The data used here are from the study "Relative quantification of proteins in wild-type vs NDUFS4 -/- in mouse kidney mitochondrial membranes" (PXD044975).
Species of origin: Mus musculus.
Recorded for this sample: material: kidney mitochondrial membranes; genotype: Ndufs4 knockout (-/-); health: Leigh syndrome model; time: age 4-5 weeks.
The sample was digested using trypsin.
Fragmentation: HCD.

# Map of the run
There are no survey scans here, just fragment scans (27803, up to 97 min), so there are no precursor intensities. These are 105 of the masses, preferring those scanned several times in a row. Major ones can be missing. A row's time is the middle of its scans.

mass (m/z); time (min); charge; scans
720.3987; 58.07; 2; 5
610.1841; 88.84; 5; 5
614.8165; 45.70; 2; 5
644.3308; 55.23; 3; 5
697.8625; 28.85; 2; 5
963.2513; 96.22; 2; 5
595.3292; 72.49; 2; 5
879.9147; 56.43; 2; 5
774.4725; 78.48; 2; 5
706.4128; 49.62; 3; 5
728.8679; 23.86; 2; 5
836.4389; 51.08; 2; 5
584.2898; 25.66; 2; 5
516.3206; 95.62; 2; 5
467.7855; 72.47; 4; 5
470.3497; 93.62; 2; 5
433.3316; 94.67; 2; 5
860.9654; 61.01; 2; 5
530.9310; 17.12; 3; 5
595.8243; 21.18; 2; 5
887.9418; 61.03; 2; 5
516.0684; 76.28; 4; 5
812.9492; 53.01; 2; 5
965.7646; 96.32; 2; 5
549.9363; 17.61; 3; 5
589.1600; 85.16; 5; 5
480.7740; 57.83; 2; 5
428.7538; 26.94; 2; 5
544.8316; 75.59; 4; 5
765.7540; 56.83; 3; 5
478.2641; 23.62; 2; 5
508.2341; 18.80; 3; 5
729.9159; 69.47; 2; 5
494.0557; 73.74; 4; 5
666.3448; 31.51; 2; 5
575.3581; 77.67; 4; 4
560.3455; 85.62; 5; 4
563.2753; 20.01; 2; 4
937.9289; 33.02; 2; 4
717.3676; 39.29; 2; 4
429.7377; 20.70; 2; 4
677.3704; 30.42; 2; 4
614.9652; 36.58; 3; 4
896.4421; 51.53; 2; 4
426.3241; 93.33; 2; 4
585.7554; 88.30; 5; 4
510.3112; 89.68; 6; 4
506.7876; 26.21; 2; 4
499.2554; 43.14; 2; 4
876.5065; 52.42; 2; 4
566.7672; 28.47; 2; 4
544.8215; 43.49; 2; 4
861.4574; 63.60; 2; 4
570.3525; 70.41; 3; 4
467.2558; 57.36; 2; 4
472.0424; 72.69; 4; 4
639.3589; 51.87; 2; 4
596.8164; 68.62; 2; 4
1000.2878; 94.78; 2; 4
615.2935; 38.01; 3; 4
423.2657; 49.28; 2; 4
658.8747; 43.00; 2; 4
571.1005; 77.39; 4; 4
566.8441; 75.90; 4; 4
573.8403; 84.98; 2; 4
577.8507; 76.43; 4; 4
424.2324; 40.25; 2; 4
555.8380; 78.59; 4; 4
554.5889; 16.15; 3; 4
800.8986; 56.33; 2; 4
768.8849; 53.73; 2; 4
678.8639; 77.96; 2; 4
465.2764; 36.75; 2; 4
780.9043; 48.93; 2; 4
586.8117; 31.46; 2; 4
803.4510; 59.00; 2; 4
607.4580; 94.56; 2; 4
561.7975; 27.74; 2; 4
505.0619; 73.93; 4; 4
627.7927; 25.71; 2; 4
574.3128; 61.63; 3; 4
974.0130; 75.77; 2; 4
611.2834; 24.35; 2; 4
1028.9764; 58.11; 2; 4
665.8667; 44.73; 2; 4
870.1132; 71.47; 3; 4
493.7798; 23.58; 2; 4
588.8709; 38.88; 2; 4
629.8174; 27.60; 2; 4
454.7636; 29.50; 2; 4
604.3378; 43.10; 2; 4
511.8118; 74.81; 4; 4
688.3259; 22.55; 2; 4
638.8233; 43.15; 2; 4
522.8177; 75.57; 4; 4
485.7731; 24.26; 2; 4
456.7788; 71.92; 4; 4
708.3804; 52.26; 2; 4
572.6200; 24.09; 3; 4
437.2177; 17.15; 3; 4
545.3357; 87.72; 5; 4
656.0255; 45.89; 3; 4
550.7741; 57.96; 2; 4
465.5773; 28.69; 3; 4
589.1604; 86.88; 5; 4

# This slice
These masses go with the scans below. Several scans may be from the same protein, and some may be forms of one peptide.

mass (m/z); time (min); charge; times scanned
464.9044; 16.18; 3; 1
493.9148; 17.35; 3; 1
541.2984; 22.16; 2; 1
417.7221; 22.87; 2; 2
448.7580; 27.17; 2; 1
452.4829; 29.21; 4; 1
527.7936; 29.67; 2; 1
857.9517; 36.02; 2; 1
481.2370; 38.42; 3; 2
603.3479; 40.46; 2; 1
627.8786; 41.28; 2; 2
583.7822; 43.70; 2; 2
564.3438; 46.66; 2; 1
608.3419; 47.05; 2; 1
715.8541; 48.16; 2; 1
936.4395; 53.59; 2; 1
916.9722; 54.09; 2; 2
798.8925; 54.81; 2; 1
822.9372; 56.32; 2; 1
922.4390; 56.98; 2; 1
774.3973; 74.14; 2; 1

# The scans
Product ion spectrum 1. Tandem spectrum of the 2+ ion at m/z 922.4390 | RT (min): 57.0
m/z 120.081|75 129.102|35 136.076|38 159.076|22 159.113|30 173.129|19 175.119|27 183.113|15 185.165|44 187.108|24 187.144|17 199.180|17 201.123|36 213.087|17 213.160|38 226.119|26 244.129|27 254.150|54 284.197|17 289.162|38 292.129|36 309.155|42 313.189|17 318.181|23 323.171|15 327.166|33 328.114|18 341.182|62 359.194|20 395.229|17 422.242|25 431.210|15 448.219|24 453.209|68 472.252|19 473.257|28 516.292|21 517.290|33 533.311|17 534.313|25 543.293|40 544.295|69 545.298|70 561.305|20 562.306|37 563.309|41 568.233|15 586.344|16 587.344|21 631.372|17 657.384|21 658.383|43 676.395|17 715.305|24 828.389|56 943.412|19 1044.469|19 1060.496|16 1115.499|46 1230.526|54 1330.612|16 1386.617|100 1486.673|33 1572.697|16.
What each peak is: y3+ +RYD = 453.21, y4+ +D = 568.23, y5+ +F = 715.31, y6+ +L = 828.39, y7+ +D = 943.41, y8+ +T = 1044.47, y9+ +A = 1115.50, y10+ +D = 1230.53, y12+ +GV = 1386.62, b2+ +GT = 159.08, b4+ +IS = 359.19, b3-H2O+ = 254.15, b4-H2O+ = 341.18, int SVG-H2O = 226.12, int SVG = 244.13, Imm-F = 120.08, Imm-Y = 136.08
ID: GTISVGVDATDLFDRYD, 99%
Source protein: DnaJ homolog subfamily C member 11 (Dnajc11, Q5U458)

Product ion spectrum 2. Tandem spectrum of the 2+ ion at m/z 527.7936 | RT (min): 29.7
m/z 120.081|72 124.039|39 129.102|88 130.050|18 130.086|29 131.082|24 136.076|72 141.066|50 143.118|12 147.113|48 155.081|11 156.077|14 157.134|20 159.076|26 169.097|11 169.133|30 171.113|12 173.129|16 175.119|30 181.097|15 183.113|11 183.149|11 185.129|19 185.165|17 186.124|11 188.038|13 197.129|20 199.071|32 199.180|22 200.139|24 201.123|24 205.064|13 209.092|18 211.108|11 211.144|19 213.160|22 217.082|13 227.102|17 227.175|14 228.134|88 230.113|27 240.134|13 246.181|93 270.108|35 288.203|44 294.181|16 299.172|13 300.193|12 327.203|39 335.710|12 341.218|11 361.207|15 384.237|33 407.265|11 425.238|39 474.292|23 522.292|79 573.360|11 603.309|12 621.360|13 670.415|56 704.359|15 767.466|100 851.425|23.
What each peak is: y1+ +K = 147.11, y2+ +V = 246.18, y3+ +D = 361.21, y4+ +L = 474.29, y5+ +V = 573.36, y6+ +P = 670.42, y6++ = 335.71, y7+ +P = 767.47, y7++ = 384.24, b2+ +AS = 159.08, y1-H2O+ = 129.10, y1-NH3+ = 130.09, b2-H2O+ = 141.07, b3-H2O+ = 270.11, a2+ = 131.08, int PPV = 294.18, int PPVL = 407.27, int PVLD = 425.24, int PPVLD = 522.29, int PPVLDV = 621.36
ID: ASEPPVLDVK, 99%
Source protein: Cytochrome b-c1 complex subunit Rieske, mitochondrial (Uqcrfs1, Q9CR68)

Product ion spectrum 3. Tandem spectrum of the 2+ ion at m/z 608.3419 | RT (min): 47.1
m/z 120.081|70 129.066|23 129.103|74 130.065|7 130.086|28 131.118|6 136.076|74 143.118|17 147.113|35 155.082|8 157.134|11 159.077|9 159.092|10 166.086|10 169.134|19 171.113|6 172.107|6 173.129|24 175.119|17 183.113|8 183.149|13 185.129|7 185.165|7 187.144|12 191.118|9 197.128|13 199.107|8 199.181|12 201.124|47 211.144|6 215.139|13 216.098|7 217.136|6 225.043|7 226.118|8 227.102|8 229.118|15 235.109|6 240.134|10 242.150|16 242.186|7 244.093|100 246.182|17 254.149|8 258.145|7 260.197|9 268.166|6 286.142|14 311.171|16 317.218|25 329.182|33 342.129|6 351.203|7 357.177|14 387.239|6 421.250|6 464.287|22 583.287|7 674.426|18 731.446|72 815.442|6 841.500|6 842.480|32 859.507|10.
What each peak is: y1+ +K = 147.11, y2+ +L = 260.20, y3+ +G = 317.22, y4+ +F = 464.29, y6+ +PL = 674.43, y7+ +G = 731.45, y8+ +Q = 859.51, b2+ +AG = 129.07, b3+ +D = 244.09, b4+ +L = 357.18, y1-H2O+ = 129.10, y1-NH3+ = 130.09, y2-H2O+ = 242.19, y8-NH3+ = 842.48, a3+ = 216.10, a4+ = 329.18, int GL-CO = 143.12, int GP = 155.08, int GL = 171.11, int PL-CO = 183.15, int DL-CO = 201.12, int PL = 211.14, int DL = 229.12, int LQ = 242.15, int GPL = 268.17, int GDL = 286.14, Imm-F = 120.08
ID: AGDLQGPLFGLK, 99%
Source protein: DnaJ homolog subfamily C member 11 (Dnajc11, Q5U458)

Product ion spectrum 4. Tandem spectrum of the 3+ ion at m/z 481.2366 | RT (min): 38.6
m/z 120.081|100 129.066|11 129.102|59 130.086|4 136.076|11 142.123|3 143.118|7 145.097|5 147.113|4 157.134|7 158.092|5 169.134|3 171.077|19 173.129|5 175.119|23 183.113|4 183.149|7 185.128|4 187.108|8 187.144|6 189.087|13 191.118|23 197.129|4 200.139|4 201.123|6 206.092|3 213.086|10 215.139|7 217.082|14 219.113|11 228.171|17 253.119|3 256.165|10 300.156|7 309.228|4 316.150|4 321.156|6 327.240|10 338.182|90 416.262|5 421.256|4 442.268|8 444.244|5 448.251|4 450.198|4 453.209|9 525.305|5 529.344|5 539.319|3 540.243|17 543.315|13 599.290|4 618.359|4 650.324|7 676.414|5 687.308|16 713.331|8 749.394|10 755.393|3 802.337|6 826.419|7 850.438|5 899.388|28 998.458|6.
What each peak is: y1+ +R = 175.12, y2+ +Y = 338.18, y3+ +D = 453.21, y4+ +S = 540.24, y5+ +F = 687.31, y6+ +D = 802.34, y7+ +P = 899.39, y7++ = 450.20, y8+ +V = 998.46, b2+ +TD = 217.08, b3+ +V = 316.15, b4+ +K = 444.24, b5+ +V = 543.32, b7+ +PD = 755.39, y1-NH3+ = 158.09, y2-NH3+ = 321.16, b5-H2O+ = 525.31, a2+ = 189.09, int VP-CO = 169.13, int VP = 197.13, int PD = 213.09, int VK = 228.17, int VKV = 327.24, int DVKV = 442.27, Imm-F = 120.08, Imm-Y = 136.08
ID: TDVKVPDFSDYR, 99%
Source protein: Cytochrome b-c1 complex subunit Rieske, mitochondrial (Uqcrfs1, Q9CR68)

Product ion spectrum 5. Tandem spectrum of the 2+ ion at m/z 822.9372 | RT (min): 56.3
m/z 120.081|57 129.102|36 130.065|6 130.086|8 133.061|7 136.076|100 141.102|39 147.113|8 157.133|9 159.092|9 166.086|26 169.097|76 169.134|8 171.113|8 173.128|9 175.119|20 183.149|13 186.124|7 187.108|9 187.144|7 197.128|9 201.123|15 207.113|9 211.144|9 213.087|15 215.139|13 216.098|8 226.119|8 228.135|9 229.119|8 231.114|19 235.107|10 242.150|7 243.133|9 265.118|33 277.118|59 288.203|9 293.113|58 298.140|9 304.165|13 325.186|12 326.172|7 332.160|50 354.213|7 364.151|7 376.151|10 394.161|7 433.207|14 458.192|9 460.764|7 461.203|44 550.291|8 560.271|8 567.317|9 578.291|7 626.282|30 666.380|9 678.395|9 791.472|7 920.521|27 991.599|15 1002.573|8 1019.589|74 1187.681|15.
What each peak is: y1+ +F = 166.09, y3+ +YE = 458.19, y5+ +PA = 626.28, b2+ +KG = 186.12, b4+ +PA = 354.21, b7+ +PLN = 678.40, b8+ +L = 791.47, b9+ +E = 920.52, b9++ = 460.76, b10+ +V = 1019.59, b12+ +PA = 1187.68, y2-H2O+ = 277.12, b2-NH3+ = 169.10, a10+ = 991.60, int VP-CO = 169.13, int PL-CO = 183.15, int VP = 197.13, int EV-CO = 201.12, int AY-CO = 207.11, int PL = 211.14, int LE-CO = 215.14, int GPA = 226.12, int LN = 228.14, int EV = 229.12, int AY = 235.11, int LE = 243.13, int YE-CO = 265.12, int YE = 293.11, int PLN = 325.19, int EVP = 326.17, int PAY = 332.16, int AYE = 364.15, int PAYE = 461.20, int PLNLE = 567.32, int PLNLEV = 666.38, Imm-F = 120.08, Imm-Y = 136.08
ID: KGPAPLNLEVPAYEF, 99%
Source protein: Cytochrome b-c1 complex subunit Rieske, mitochondrial (Uqcrfs1, Q9CR68)

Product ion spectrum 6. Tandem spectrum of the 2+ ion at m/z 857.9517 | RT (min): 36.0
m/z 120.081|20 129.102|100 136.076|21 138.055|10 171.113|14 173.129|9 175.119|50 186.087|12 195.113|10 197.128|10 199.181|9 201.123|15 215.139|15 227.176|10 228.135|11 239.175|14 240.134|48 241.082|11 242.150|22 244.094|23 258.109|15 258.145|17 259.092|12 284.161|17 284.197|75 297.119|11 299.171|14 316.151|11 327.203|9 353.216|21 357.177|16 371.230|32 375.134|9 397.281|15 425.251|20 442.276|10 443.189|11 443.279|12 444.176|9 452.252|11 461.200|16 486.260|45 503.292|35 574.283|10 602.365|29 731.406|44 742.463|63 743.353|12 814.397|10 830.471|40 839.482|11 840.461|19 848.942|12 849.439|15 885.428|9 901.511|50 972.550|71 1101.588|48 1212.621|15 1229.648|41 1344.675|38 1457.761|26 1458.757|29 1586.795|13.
What each peak is: y1+ +R = 175.12, y4+ +SQL = 503.29, y5+ +V = 602.37, y6+ +E = 731.41, y7+ +V = 830.47, y8+ +A = 901.51, y9+ +A = 972.55, y10+ +E = 1101.59, y11+ +Q = 1229.65, y12+ +D = 1344.68, y13+ +I = 1457.76, y14+ +E = 1586.80, b2+ +KE = 258.15, b3+ +I = 371.23, b4+ +D = 486.26, b6+ +QE = 743.35, b7+ +A = 814.40, b8+ +A = 885.43, b11+ +VEV = 1212.62, b2-H2O+ = 240.13, b3-H2O+ = 353.22, precursor-H2O++ = 848.94, precursor-NH3++ = 849.44, int AV = 171.11, int QL = 242.15, int DQ = 244.09, int QE = 258.11, int EVS = 316.15, int IDQ = 357.18, y13+ isotope = 1458.76
ID: KEIDQEAAVEVSQLR, 99%
Source protein: Cytochrome b-c1 complex subunit Rieske, mitochondrial (Uqcrfs1, Q9CR68)

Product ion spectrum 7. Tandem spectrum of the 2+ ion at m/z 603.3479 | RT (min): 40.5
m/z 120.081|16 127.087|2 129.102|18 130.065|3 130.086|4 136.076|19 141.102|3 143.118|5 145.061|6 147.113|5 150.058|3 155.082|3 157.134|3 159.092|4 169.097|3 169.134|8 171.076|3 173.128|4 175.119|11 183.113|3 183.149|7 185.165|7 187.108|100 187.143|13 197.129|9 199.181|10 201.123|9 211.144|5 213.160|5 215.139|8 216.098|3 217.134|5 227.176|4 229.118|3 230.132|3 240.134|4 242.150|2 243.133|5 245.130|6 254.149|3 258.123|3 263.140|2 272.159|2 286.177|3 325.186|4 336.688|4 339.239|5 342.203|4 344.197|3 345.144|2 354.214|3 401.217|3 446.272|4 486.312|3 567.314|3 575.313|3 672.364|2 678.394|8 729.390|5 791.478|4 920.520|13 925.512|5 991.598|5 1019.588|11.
Compared with scan 5, this peptide measures about 439.18 Da lighter. Shared peaks include scan 5's b4+, b7+, b8+, b9+ and b10+. Shifted by that mass: scan 5's y5+ to 187.11 (y2+ here).
What each peak is: y2+ +PA = 187.11, y3+ +V = 286.18, b4+ = 354.21, b7+ +PLN = 678.39, b8+ +L = 791.48, b9+ +E = 920.52, b10+ +V = 1019.59, b2-NH3+ = 169.10, a10+ = 991.60, int PLN = 325.19, int LEV = 342.20, int PLNLE = 567.31
ID: KGPAPLNLEVPA, 80%; else other, 20%
Source protein: Cytochrome b-c1 complex subunit Rieske, mitochondrial (Uqcrfs1, Q9CR68), if the peptide is right

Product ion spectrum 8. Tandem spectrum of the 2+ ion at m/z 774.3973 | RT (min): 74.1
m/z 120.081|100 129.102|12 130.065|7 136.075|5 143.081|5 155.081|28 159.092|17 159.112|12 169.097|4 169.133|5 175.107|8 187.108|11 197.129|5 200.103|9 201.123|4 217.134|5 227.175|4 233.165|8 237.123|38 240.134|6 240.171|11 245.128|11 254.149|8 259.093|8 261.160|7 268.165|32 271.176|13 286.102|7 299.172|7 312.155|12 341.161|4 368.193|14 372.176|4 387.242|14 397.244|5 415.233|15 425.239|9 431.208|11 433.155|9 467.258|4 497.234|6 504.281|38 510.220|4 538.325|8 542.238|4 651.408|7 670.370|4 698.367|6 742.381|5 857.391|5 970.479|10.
What each peak is: y2+ +FA = 237.12, y5+ +PGL = 504.28, b2+ +AA = 143.08, b3+ +G = 200.10, b4+ +V = 299.17, b5-H2O+ = 368.19, b6-H2O+ = 467.26, a4+ = 271.18, int PGL = 268.17, int WPG = 341.16, int PGLF = 415.23, int PFW = 431.21, int PFWPGL = 698.37, Imm-F = 120.08, Imm-W = 159.09
ID: AAGVSVEPFWPGLFA, 70%; else other, 30%
Source protein: Large ribosomal subunit protein P1 (Rplp1, P47955), if the peptide is right

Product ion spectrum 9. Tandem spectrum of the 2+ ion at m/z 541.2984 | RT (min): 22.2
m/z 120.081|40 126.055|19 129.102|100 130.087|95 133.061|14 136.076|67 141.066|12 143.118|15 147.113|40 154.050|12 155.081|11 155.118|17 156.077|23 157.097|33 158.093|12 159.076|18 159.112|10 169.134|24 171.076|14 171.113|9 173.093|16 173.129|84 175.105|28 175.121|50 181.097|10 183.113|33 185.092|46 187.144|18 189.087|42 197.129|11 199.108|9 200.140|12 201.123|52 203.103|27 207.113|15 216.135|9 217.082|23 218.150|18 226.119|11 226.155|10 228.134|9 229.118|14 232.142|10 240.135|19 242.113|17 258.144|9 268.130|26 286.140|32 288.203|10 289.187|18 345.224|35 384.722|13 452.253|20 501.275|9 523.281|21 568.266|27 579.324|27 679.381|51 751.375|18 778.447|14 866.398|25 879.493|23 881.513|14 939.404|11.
What each peak is: y1+ +K = 147.11, y2+ +A = 218.15, y3+ +A = 289.19, y4+ +Y = 452.25, y5+ +A = 523.28, y7+ +GV = 679.38, y8+ +V = 778.45, y9+ +T = 879.49, b2+ +TT = 203.10, y1-H2O+ = 129.10, y1-NH3+ = 130.09, y2-H2O+ = 200.14, y2-NH3+ = 201.12, b2-H2O+ = 185.09, b3-H2O+ = 286.14, a2+ = 175.11, int GVA = 228.13, int TVG-H2O = 240.14, int TVG = 258.14, Imm-Y = 136.08
ID: TTTVGVAYAAK, 99%
Source protein: Cytochrome b-c1 complex subunit Rieske, mitochondrial (Uqcrfs1, Q9CR68)

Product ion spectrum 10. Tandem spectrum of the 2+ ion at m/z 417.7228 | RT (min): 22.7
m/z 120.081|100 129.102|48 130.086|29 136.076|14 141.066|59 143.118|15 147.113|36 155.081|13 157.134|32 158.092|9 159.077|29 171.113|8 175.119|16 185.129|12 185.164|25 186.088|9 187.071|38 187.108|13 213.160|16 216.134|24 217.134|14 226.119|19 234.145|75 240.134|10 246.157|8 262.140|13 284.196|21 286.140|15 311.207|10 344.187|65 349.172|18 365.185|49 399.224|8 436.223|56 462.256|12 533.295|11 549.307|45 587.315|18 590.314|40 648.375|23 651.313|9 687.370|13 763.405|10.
What each peak is: y1+ +K = 147.11, y2+ +S = 234.15, y3+ +M = 365.19, y4+ +A = 436.22, y5+ +L = 549.31, y6+ +V = 648.38, y7+ +D = 763.41, b2+ +AD = 187.07, b3+ +V = 286.14, b4+ +L = 399.22, y1-H2O+ = 129.10, y1-NH3+ = 130.09, y2-H2O+ = 216.13, a2+ = 159.08, int VLA = 284.20
ID: ADVLAMSK, 99%
Source protein: Cytochrome b-c1 complex subunit Rieske, mitochondrial (Uqcrfs1, Q9CR68)

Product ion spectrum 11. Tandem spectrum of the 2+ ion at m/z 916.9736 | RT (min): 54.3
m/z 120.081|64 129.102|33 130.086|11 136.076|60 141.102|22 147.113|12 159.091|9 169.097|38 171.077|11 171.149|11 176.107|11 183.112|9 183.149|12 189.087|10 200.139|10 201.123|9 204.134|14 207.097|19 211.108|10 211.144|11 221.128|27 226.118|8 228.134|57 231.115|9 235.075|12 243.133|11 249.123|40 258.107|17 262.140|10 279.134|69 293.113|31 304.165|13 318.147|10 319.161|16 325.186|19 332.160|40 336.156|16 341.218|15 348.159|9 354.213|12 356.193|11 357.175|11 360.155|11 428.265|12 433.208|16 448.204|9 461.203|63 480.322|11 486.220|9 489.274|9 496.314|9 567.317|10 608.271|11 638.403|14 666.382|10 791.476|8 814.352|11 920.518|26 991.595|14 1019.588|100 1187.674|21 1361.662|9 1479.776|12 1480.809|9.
Relative to scan 5, this peptide measures about 188.07 Da heavier. Shared peaks include scan 5's b4+, b8+, b9+, b10+ and b12+. Shifted by that mass: that scan's y5+ to 814.35 (y7+ here).
What each peak is: y2+ +TS = 207.10, y7+ = 814.35, b4+ = 354.21, b8+ = 791.48, b9+ +E = 920.52, b10+ +V = 1019.59, b12+ +PA = 1187.67, b14+ +YE = 1479.78, y2-H2O+ = 189.09, y3-H2O+ = 336.16, b2-NH3+ = 169.10, a10+ = 991.60, int GPA = 226.12, int PLN = 325.19, int PAY = 332.16, int LNL = 341.22, int NLE = 357.18, int PAYE = 461.20, int PLNLE = 567.32, int PAYEF = 608.27, int PLNLEV = 666.38, Imm-F = 120.08, Imm-Y = 136.08
ID: KGPAPLNLEVPAYEFTS, 90%
Source protein: Cytochrome b-c1 complex subunit Rieske, mitochondrial (Uqcrfs1, Q9CR68)

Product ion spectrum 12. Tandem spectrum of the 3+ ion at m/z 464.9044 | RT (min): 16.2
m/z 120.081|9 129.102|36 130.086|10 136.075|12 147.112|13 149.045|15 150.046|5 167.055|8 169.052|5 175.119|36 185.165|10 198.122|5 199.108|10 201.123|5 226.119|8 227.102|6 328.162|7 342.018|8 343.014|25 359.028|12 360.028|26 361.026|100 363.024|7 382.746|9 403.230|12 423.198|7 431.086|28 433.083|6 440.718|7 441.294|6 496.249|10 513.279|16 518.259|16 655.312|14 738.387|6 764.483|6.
What each peak is: y1+ +R = 175.12, y3+ +LD = 403.23, y4+ +D = 518.26, y5+ +H = 655.31, y5++ = 328.16, y7++ +PQ = 440.72, b4+ = 513.28, b6+ +PQ = 738.39, b4-NH3+ = 496.25
ID: QLRDPQHDLDR, 99%
Source protein: Cytochrome b-c1 complex subunit Rieske, mitochondrial (Uqcrfs1, Q9CR68)

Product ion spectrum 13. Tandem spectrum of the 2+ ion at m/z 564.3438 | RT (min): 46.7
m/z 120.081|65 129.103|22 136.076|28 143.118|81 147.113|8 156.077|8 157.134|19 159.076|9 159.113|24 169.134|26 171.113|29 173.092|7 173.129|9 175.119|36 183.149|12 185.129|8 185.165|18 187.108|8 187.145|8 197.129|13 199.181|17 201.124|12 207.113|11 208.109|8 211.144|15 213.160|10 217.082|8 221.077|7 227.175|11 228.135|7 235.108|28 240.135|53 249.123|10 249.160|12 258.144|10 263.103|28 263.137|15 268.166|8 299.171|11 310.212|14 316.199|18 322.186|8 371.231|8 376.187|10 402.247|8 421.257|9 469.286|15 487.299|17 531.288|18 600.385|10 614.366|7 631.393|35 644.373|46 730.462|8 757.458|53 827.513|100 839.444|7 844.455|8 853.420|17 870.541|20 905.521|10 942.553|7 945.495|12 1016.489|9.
What each peak is: y1+ +R = 175.12, y3+ +NL = 402.25, y4+ +E = 531.29, y5+ +L = 644.37, y6+ +L = 757.46, y7+ +I = 870.54, b2+ +GT = 159.08, b3+ +V = 258.14, b4+ +I = 371.23, b3-H2O+ = 240.14
ID: GTVILLENLR, 99%
Source protein: Phosphoglycerate kinase 1 (Pgk1, P09411)

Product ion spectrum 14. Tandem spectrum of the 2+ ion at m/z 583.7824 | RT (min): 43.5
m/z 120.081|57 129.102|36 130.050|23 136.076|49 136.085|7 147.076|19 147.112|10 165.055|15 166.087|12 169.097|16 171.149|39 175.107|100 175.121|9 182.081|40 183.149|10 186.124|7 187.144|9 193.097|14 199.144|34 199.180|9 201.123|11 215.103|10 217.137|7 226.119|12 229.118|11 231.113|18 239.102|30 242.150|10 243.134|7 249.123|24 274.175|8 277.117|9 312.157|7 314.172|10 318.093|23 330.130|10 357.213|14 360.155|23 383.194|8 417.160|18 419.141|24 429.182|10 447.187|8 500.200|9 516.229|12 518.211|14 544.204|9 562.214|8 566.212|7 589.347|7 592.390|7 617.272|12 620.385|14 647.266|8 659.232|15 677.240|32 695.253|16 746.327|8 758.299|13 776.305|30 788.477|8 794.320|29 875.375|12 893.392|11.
What each peak is: y2+ +VG = 175.11, y3+ +V = 274.18, b2+ +EF = 277.12, b6+ = 695.25, b7+ +V = 794.32, b8+ +V = 893.39, b3-H2O+ = 360.16, b4-H2O+ = 447.19, b5-H2O+ = 562.21, b6-H2O+ = 677.24, b7-H2O+ = 776.31, b8-H2O+ = 875.38, a2+ = 249.12, int DVV = 314.17, int SDD = 318.09, int DDV = 330.13, int SDDV = 417.16, int TSDD = 419.14, Imm-F = 120.08
ID: EFTSDDVVVVG, 99%
Source protein: Cytochrome b-c1 complex subunit Rieske, mitochondrial (Uqcrfs1, Q9CR68)

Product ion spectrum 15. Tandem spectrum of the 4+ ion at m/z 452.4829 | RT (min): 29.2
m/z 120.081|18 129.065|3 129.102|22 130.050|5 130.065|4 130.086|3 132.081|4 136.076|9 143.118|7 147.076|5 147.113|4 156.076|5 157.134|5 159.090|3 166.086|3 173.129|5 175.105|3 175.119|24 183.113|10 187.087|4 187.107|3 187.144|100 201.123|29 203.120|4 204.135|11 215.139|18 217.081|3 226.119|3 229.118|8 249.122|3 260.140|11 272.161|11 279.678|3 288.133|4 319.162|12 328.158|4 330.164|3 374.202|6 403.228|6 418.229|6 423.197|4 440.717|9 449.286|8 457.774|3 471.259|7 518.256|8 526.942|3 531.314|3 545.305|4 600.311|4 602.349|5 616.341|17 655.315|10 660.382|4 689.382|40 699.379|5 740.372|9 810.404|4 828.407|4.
Compared with scan 12, this peptide measures about 414.21 Da heavier. Recurring here: scan 12's y1+, y3+, y4+, y5+, y5++ and y7++.
What each peak is: y1+ +R = 175.12, y3+ +LD = 403.23, y4+ +D = 518.26, y5+ +H = 655.32, y5++ = 328.16, y7++ +PQ = 440.72, y12++ = 740.37, y13+++ +V = 526.94, b2+ +VE = 229.12, a2+ = 201.12
ID: VEVSQLRDPQHDLDR, 99%
Source protein: Cytochrome b-c1 complex subunit Rieske, mitochondrial (Uqcrfs1, Q9CR68)

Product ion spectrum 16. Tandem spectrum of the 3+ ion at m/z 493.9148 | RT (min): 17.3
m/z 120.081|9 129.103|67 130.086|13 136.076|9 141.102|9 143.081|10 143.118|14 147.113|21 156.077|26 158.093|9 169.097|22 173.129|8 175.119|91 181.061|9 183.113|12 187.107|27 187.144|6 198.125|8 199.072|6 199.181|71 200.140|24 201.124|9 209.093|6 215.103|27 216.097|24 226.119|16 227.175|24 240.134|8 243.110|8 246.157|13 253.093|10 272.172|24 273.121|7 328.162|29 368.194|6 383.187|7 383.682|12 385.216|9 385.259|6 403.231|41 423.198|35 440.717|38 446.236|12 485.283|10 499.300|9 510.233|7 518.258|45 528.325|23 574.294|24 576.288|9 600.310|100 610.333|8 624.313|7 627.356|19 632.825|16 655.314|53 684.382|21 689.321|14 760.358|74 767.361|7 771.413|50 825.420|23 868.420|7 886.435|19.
Against scan 12, the neutral mass is about 87.03 Da heavier. Shared peaks include scan 12's y1+, y3+, y4+, y5+, y5++ and y7++. Shifted by that mass: scan 12's b4+ to 600.31 (b5+ here), b6+ to 825.42 (b7+ here).
What each peak is: y1+ +R = 175.12, y3+ +LD = 403.23, y4+ +D = 518.26, y5+ +H = 655.31, y5++ = 328.16, y7++ +PQ = 440.72, y10++ +LRD = 632.83, b2+ +SQ = 216.10, b4+ +LR = 485.28, b5+ +D = 600.31, b7+ +PQ = 825.42, y1-NH3+ = 158.09, y2-NH3+ = 273.12, y3-H2O+ = 385.22, y6-H2O++ = 383.19, y6-NH3++ = 383.68, y10-NH3++ = 624.31, b2-NH3+ = 199.07
ID: SQLRDPQHDLDR, 99%
Source protein: Cytochrome b-c1 complex subunit Rieske, mitochondrial (Uqcrfs1, Q9CR68)

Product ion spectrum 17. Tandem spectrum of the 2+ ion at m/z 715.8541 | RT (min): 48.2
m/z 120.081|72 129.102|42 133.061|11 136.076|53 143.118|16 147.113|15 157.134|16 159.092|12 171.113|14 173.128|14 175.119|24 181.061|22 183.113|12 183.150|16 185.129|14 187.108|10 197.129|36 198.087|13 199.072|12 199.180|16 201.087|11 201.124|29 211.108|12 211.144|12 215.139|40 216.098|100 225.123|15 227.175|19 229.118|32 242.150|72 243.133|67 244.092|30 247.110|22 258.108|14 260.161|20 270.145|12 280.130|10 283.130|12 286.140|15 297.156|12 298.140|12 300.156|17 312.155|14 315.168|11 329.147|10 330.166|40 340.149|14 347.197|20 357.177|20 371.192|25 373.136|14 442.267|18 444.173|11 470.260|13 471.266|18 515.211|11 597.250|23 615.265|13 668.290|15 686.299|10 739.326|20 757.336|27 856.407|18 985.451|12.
What each peak is: y2+ +QL = 260.16, y3+ +S = 347.20, b2+ +EI = 243.13, b5+ +DQE = 615.27, b6+ +A = 686.30, b7+ +A = 757.34, b8+ +V = 856.41, b9+ +E = 985.45, y2-H2O+ = 242.15, b2-H2O+ = 225.12, b3-H2O+ = 340.15, b5-H2O+ = 597.25, b6-H2O+ = 668.29, b7-H2O+ = 739.33, a2+ = 215.14, a3+ = 330.17, int VSQ-H2O = 297.16, int AVE = 300.16, int VSQ = 315.17, int QEA = 329.15, int IDQ = 357.18, int EAAV = 371.19, int DQE = 373.14, int DQEA = 444.17
ID: EIDQEAAVEVSQL, 99%
Source protein: Cytochrome b-c1 complex subunit Rieske, mitochondrial (Uqcrfs1, Q9CR68)

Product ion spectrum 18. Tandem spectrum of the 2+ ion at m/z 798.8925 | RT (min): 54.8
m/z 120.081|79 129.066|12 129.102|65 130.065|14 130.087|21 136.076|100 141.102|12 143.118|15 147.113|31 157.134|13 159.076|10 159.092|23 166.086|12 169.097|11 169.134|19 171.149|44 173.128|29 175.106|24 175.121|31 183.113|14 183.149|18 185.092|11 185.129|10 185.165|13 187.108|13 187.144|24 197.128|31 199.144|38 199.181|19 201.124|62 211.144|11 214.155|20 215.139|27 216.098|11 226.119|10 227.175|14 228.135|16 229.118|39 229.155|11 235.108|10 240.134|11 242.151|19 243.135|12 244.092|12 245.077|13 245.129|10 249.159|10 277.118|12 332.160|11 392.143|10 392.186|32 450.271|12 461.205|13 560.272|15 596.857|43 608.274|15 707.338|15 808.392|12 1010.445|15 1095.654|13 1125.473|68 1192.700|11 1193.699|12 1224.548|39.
Against scan 14, the neutral mass is about 430.22 Da heavier. Shared peaks include that scan's y2+. Shifted by that mass: that scan's b2+ to 707.34 (b6+ here), b6+ to 1125.47 (b10+ here), b7+ to 1224.55 (b11+ here).
What each peak is: y2+ +VG = 175.11, b2+ +VP = 197.13, b5+ +AYE = 560.27, b6+ +F = 707.34, b7+ +T = 808.39, b9+ +SD = 1010.45, b10+ +D = 1125.47, b11+ +V = 1224.55, a2+ = 169.13, int PAY = 332.16, int PAYE = 461.21, int PAYEF = 608.27, Imm-F = 120.08, Imm-Y = 136.08
ID: VPAYEFTSDDVVVVG, 99%
Source protein: Cytochrome b-c1 complex subunit Rieske, mitochondrial (Uqcrfs1, Q9CR68)

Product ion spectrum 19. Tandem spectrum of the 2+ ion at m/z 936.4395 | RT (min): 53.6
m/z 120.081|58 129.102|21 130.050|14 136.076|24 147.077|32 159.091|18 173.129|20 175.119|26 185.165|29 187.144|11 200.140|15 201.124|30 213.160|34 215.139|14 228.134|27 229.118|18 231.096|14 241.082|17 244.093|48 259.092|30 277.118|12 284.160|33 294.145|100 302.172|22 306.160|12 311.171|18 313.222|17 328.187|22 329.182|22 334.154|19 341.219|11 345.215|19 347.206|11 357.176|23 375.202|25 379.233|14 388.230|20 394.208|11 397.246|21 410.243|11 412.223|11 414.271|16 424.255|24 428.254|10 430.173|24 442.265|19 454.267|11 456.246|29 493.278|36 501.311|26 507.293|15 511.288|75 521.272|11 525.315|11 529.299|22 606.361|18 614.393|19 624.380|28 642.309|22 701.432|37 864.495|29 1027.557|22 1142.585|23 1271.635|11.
What each peak is: y1+ +R = 175.12, y3+ +NV = 388.23, y4+ +L = 501.31, y5+ +L = 614.39, y6+ +S = 701.43, y7+ +Y = 864.50, y8+ +Y = 1027.56, y9+ +D = 1142.59, y10+ +E = 1271.64, b2+ +EE = 259.09, b2-H2O+ = 241.08, a2+ = 231.10, Imm-Y = 136.08
ID: EELDNEDYYSLLNVR, 99%
Source protein: DnaJ homolog subfamily C member 11 (Dnajc11, Q5U458)

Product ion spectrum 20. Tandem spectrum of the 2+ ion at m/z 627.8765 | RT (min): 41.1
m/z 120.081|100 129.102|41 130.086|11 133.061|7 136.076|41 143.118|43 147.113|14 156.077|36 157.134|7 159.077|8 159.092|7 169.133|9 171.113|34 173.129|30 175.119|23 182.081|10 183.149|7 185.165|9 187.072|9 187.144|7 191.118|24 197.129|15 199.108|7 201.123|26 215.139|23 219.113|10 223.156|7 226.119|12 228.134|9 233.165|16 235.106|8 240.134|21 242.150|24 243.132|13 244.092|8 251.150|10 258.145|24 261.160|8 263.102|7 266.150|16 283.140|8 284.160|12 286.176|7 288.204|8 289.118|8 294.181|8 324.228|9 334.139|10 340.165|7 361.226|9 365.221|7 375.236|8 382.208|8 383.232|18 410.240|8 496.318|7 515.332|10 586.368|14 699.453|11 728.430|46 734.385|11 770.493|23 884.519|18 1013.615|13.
What each peak is: y1+ +K = 147.11, y7+ = 728.43, y9+ +GV = 884.52, b2+ +AV = 171.11, b3+ +S = 258.15, y1-H2O+ = 129.10, y1-NH3+ = 130.09, b3-H2O+ = 240.13, b5-H2O+ = 410.24, a2+ = 143.12, int PQG = 283.14, int GVPQ = 382.21
ID: AVSIGVPQGVSLK, 80%; else other, 20%
Source protein: DnaJ homolog subfamily C member 11 (Dnajc11, Q5U458), if the peptide is right

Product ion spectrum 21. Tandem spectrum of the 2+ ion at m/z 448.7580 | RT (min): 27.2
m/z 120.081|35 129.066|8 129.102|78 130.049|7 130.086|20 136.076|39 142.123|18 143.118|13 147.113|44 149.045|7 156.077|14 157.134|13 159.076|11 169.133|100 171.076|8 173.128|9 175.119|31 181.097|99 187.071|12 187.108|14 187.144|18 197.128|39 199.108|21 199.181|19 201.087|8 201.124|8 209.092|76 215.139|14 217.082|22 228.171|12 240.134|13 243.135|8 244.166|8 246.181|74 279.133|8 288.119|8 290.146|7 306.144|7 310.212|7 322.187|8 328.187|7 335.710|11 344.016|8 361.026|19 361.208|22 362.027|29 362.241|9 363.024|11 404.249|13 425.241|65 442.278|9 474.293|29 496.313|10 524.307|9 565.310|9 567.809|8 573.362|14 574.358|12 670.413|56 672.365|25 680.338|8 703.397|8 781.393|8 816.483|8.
Against scan 2, this peptide measures about 158.07 Da lighter. The peaks in common include that scan's y1+, y2+, y3+, y4+, y5+, y6+ and y6++.
What each peak is: y1+ +K = 147.11, y2+ +V = 246.18, y3+ +D = 361.21, y4+ +L = 474.29, y5+ +V = 573.36, y6+ +P = 670.41, y6++ = 335.71, y1-H2O+ = 129.10, y1-NH3+ = 130.09, y2-H2O+ = 228.17, b2-H2O+ = 209.09, b3-H2O+ = 306.14, a2+ = 199.11, int PVL = 310.21, int VLD = 328.19, int PVLD = 425.24, int PVLDV = 524.31
ID: EPPVLDVK, 99%
Source protein: Cytochrome b-c1 complex subunit Rieske, mitochondrial (Uqcrfs1, Q9CR68)

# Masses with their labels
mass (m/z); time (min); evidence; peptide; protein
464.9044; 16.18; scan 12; QLRDPQHDLDR; Uqcrfs1
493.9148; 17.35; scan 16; SQLRDPQHDLDR; Uqcrfs1
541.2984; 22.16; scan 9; TTTVGVAYAAK; Uqcrfs1
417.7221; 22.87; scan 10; ADVLAMSK; Uqcrfs1
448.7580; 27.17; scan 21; EPPVLDVK; Uqcrfs1
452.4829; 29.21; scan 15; VEVSQLRDPQHDLDR; Uqcrfs1
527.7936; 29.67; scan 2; ASEPPVLDVK; Uqcrfs1
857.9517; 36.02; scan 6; KEIDQEAAVEVSQLR; Uqcrfs1
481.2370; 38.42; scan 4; TDVKVPDFSDYR; Uqcrfs1
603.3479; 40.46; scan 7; KGPAPLNLEVPA (uncertain); Uqcrfs1, if the peptide is right
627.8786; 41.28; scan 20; AVSIGVPQGVSLK (uncertain); Dnajc11, if the peptide is right
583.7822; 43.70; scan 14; EFTSDDVVVVG; Uqcrfs1
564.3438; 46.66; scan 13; GTVILLENLR; Pgk1
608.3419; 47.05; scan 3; AGDLQGPLFGLK; Dnajc11
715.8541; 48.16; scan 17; EIDQEAAVEVSQL; Uqcrfs1
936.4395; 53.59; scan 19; EELDNEDYYSLLNVR; Dnajc11
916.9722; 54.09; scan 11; KGPAPLNLEVPAYEFTS; Uqcrfs1
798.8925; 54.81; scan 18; VPAYEFTSDDVVVVG; Uqcrfs1
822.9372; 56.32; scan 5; KGPAPLNLEVPAYEF; Uqcrfs1
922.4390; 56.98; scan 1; GTISVGVDATDLFDRYD; Dnajc11
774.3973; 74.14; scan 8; AAGVSVEPFWPGLFA (uncertain); Rplp1, if the peptide is right

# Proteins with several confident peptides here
- Scans 1, 3 and 19: 3 peptides of DnaJ homolog subfamily C member 11 (Dnajc11, Q5U458). These scans cover residues 8-22, 127-143 and 215-226 of its 559 residues. Scan 20 may belong here too.
- Scans 2, 4, 5, 6, 9, 10, 11, 12, 14, 15, 16, 17, 18 and 21: 14 peptides of Cytochrome b-c1 complex subunit Rieske, mitochondrial (Uqcrfs1, Q9CR68). These scans cover residues 37-46, 81-92, 120-130, 144-151, 182-204 and 251-274 of its 274 residues. Scan 7 may belong here too.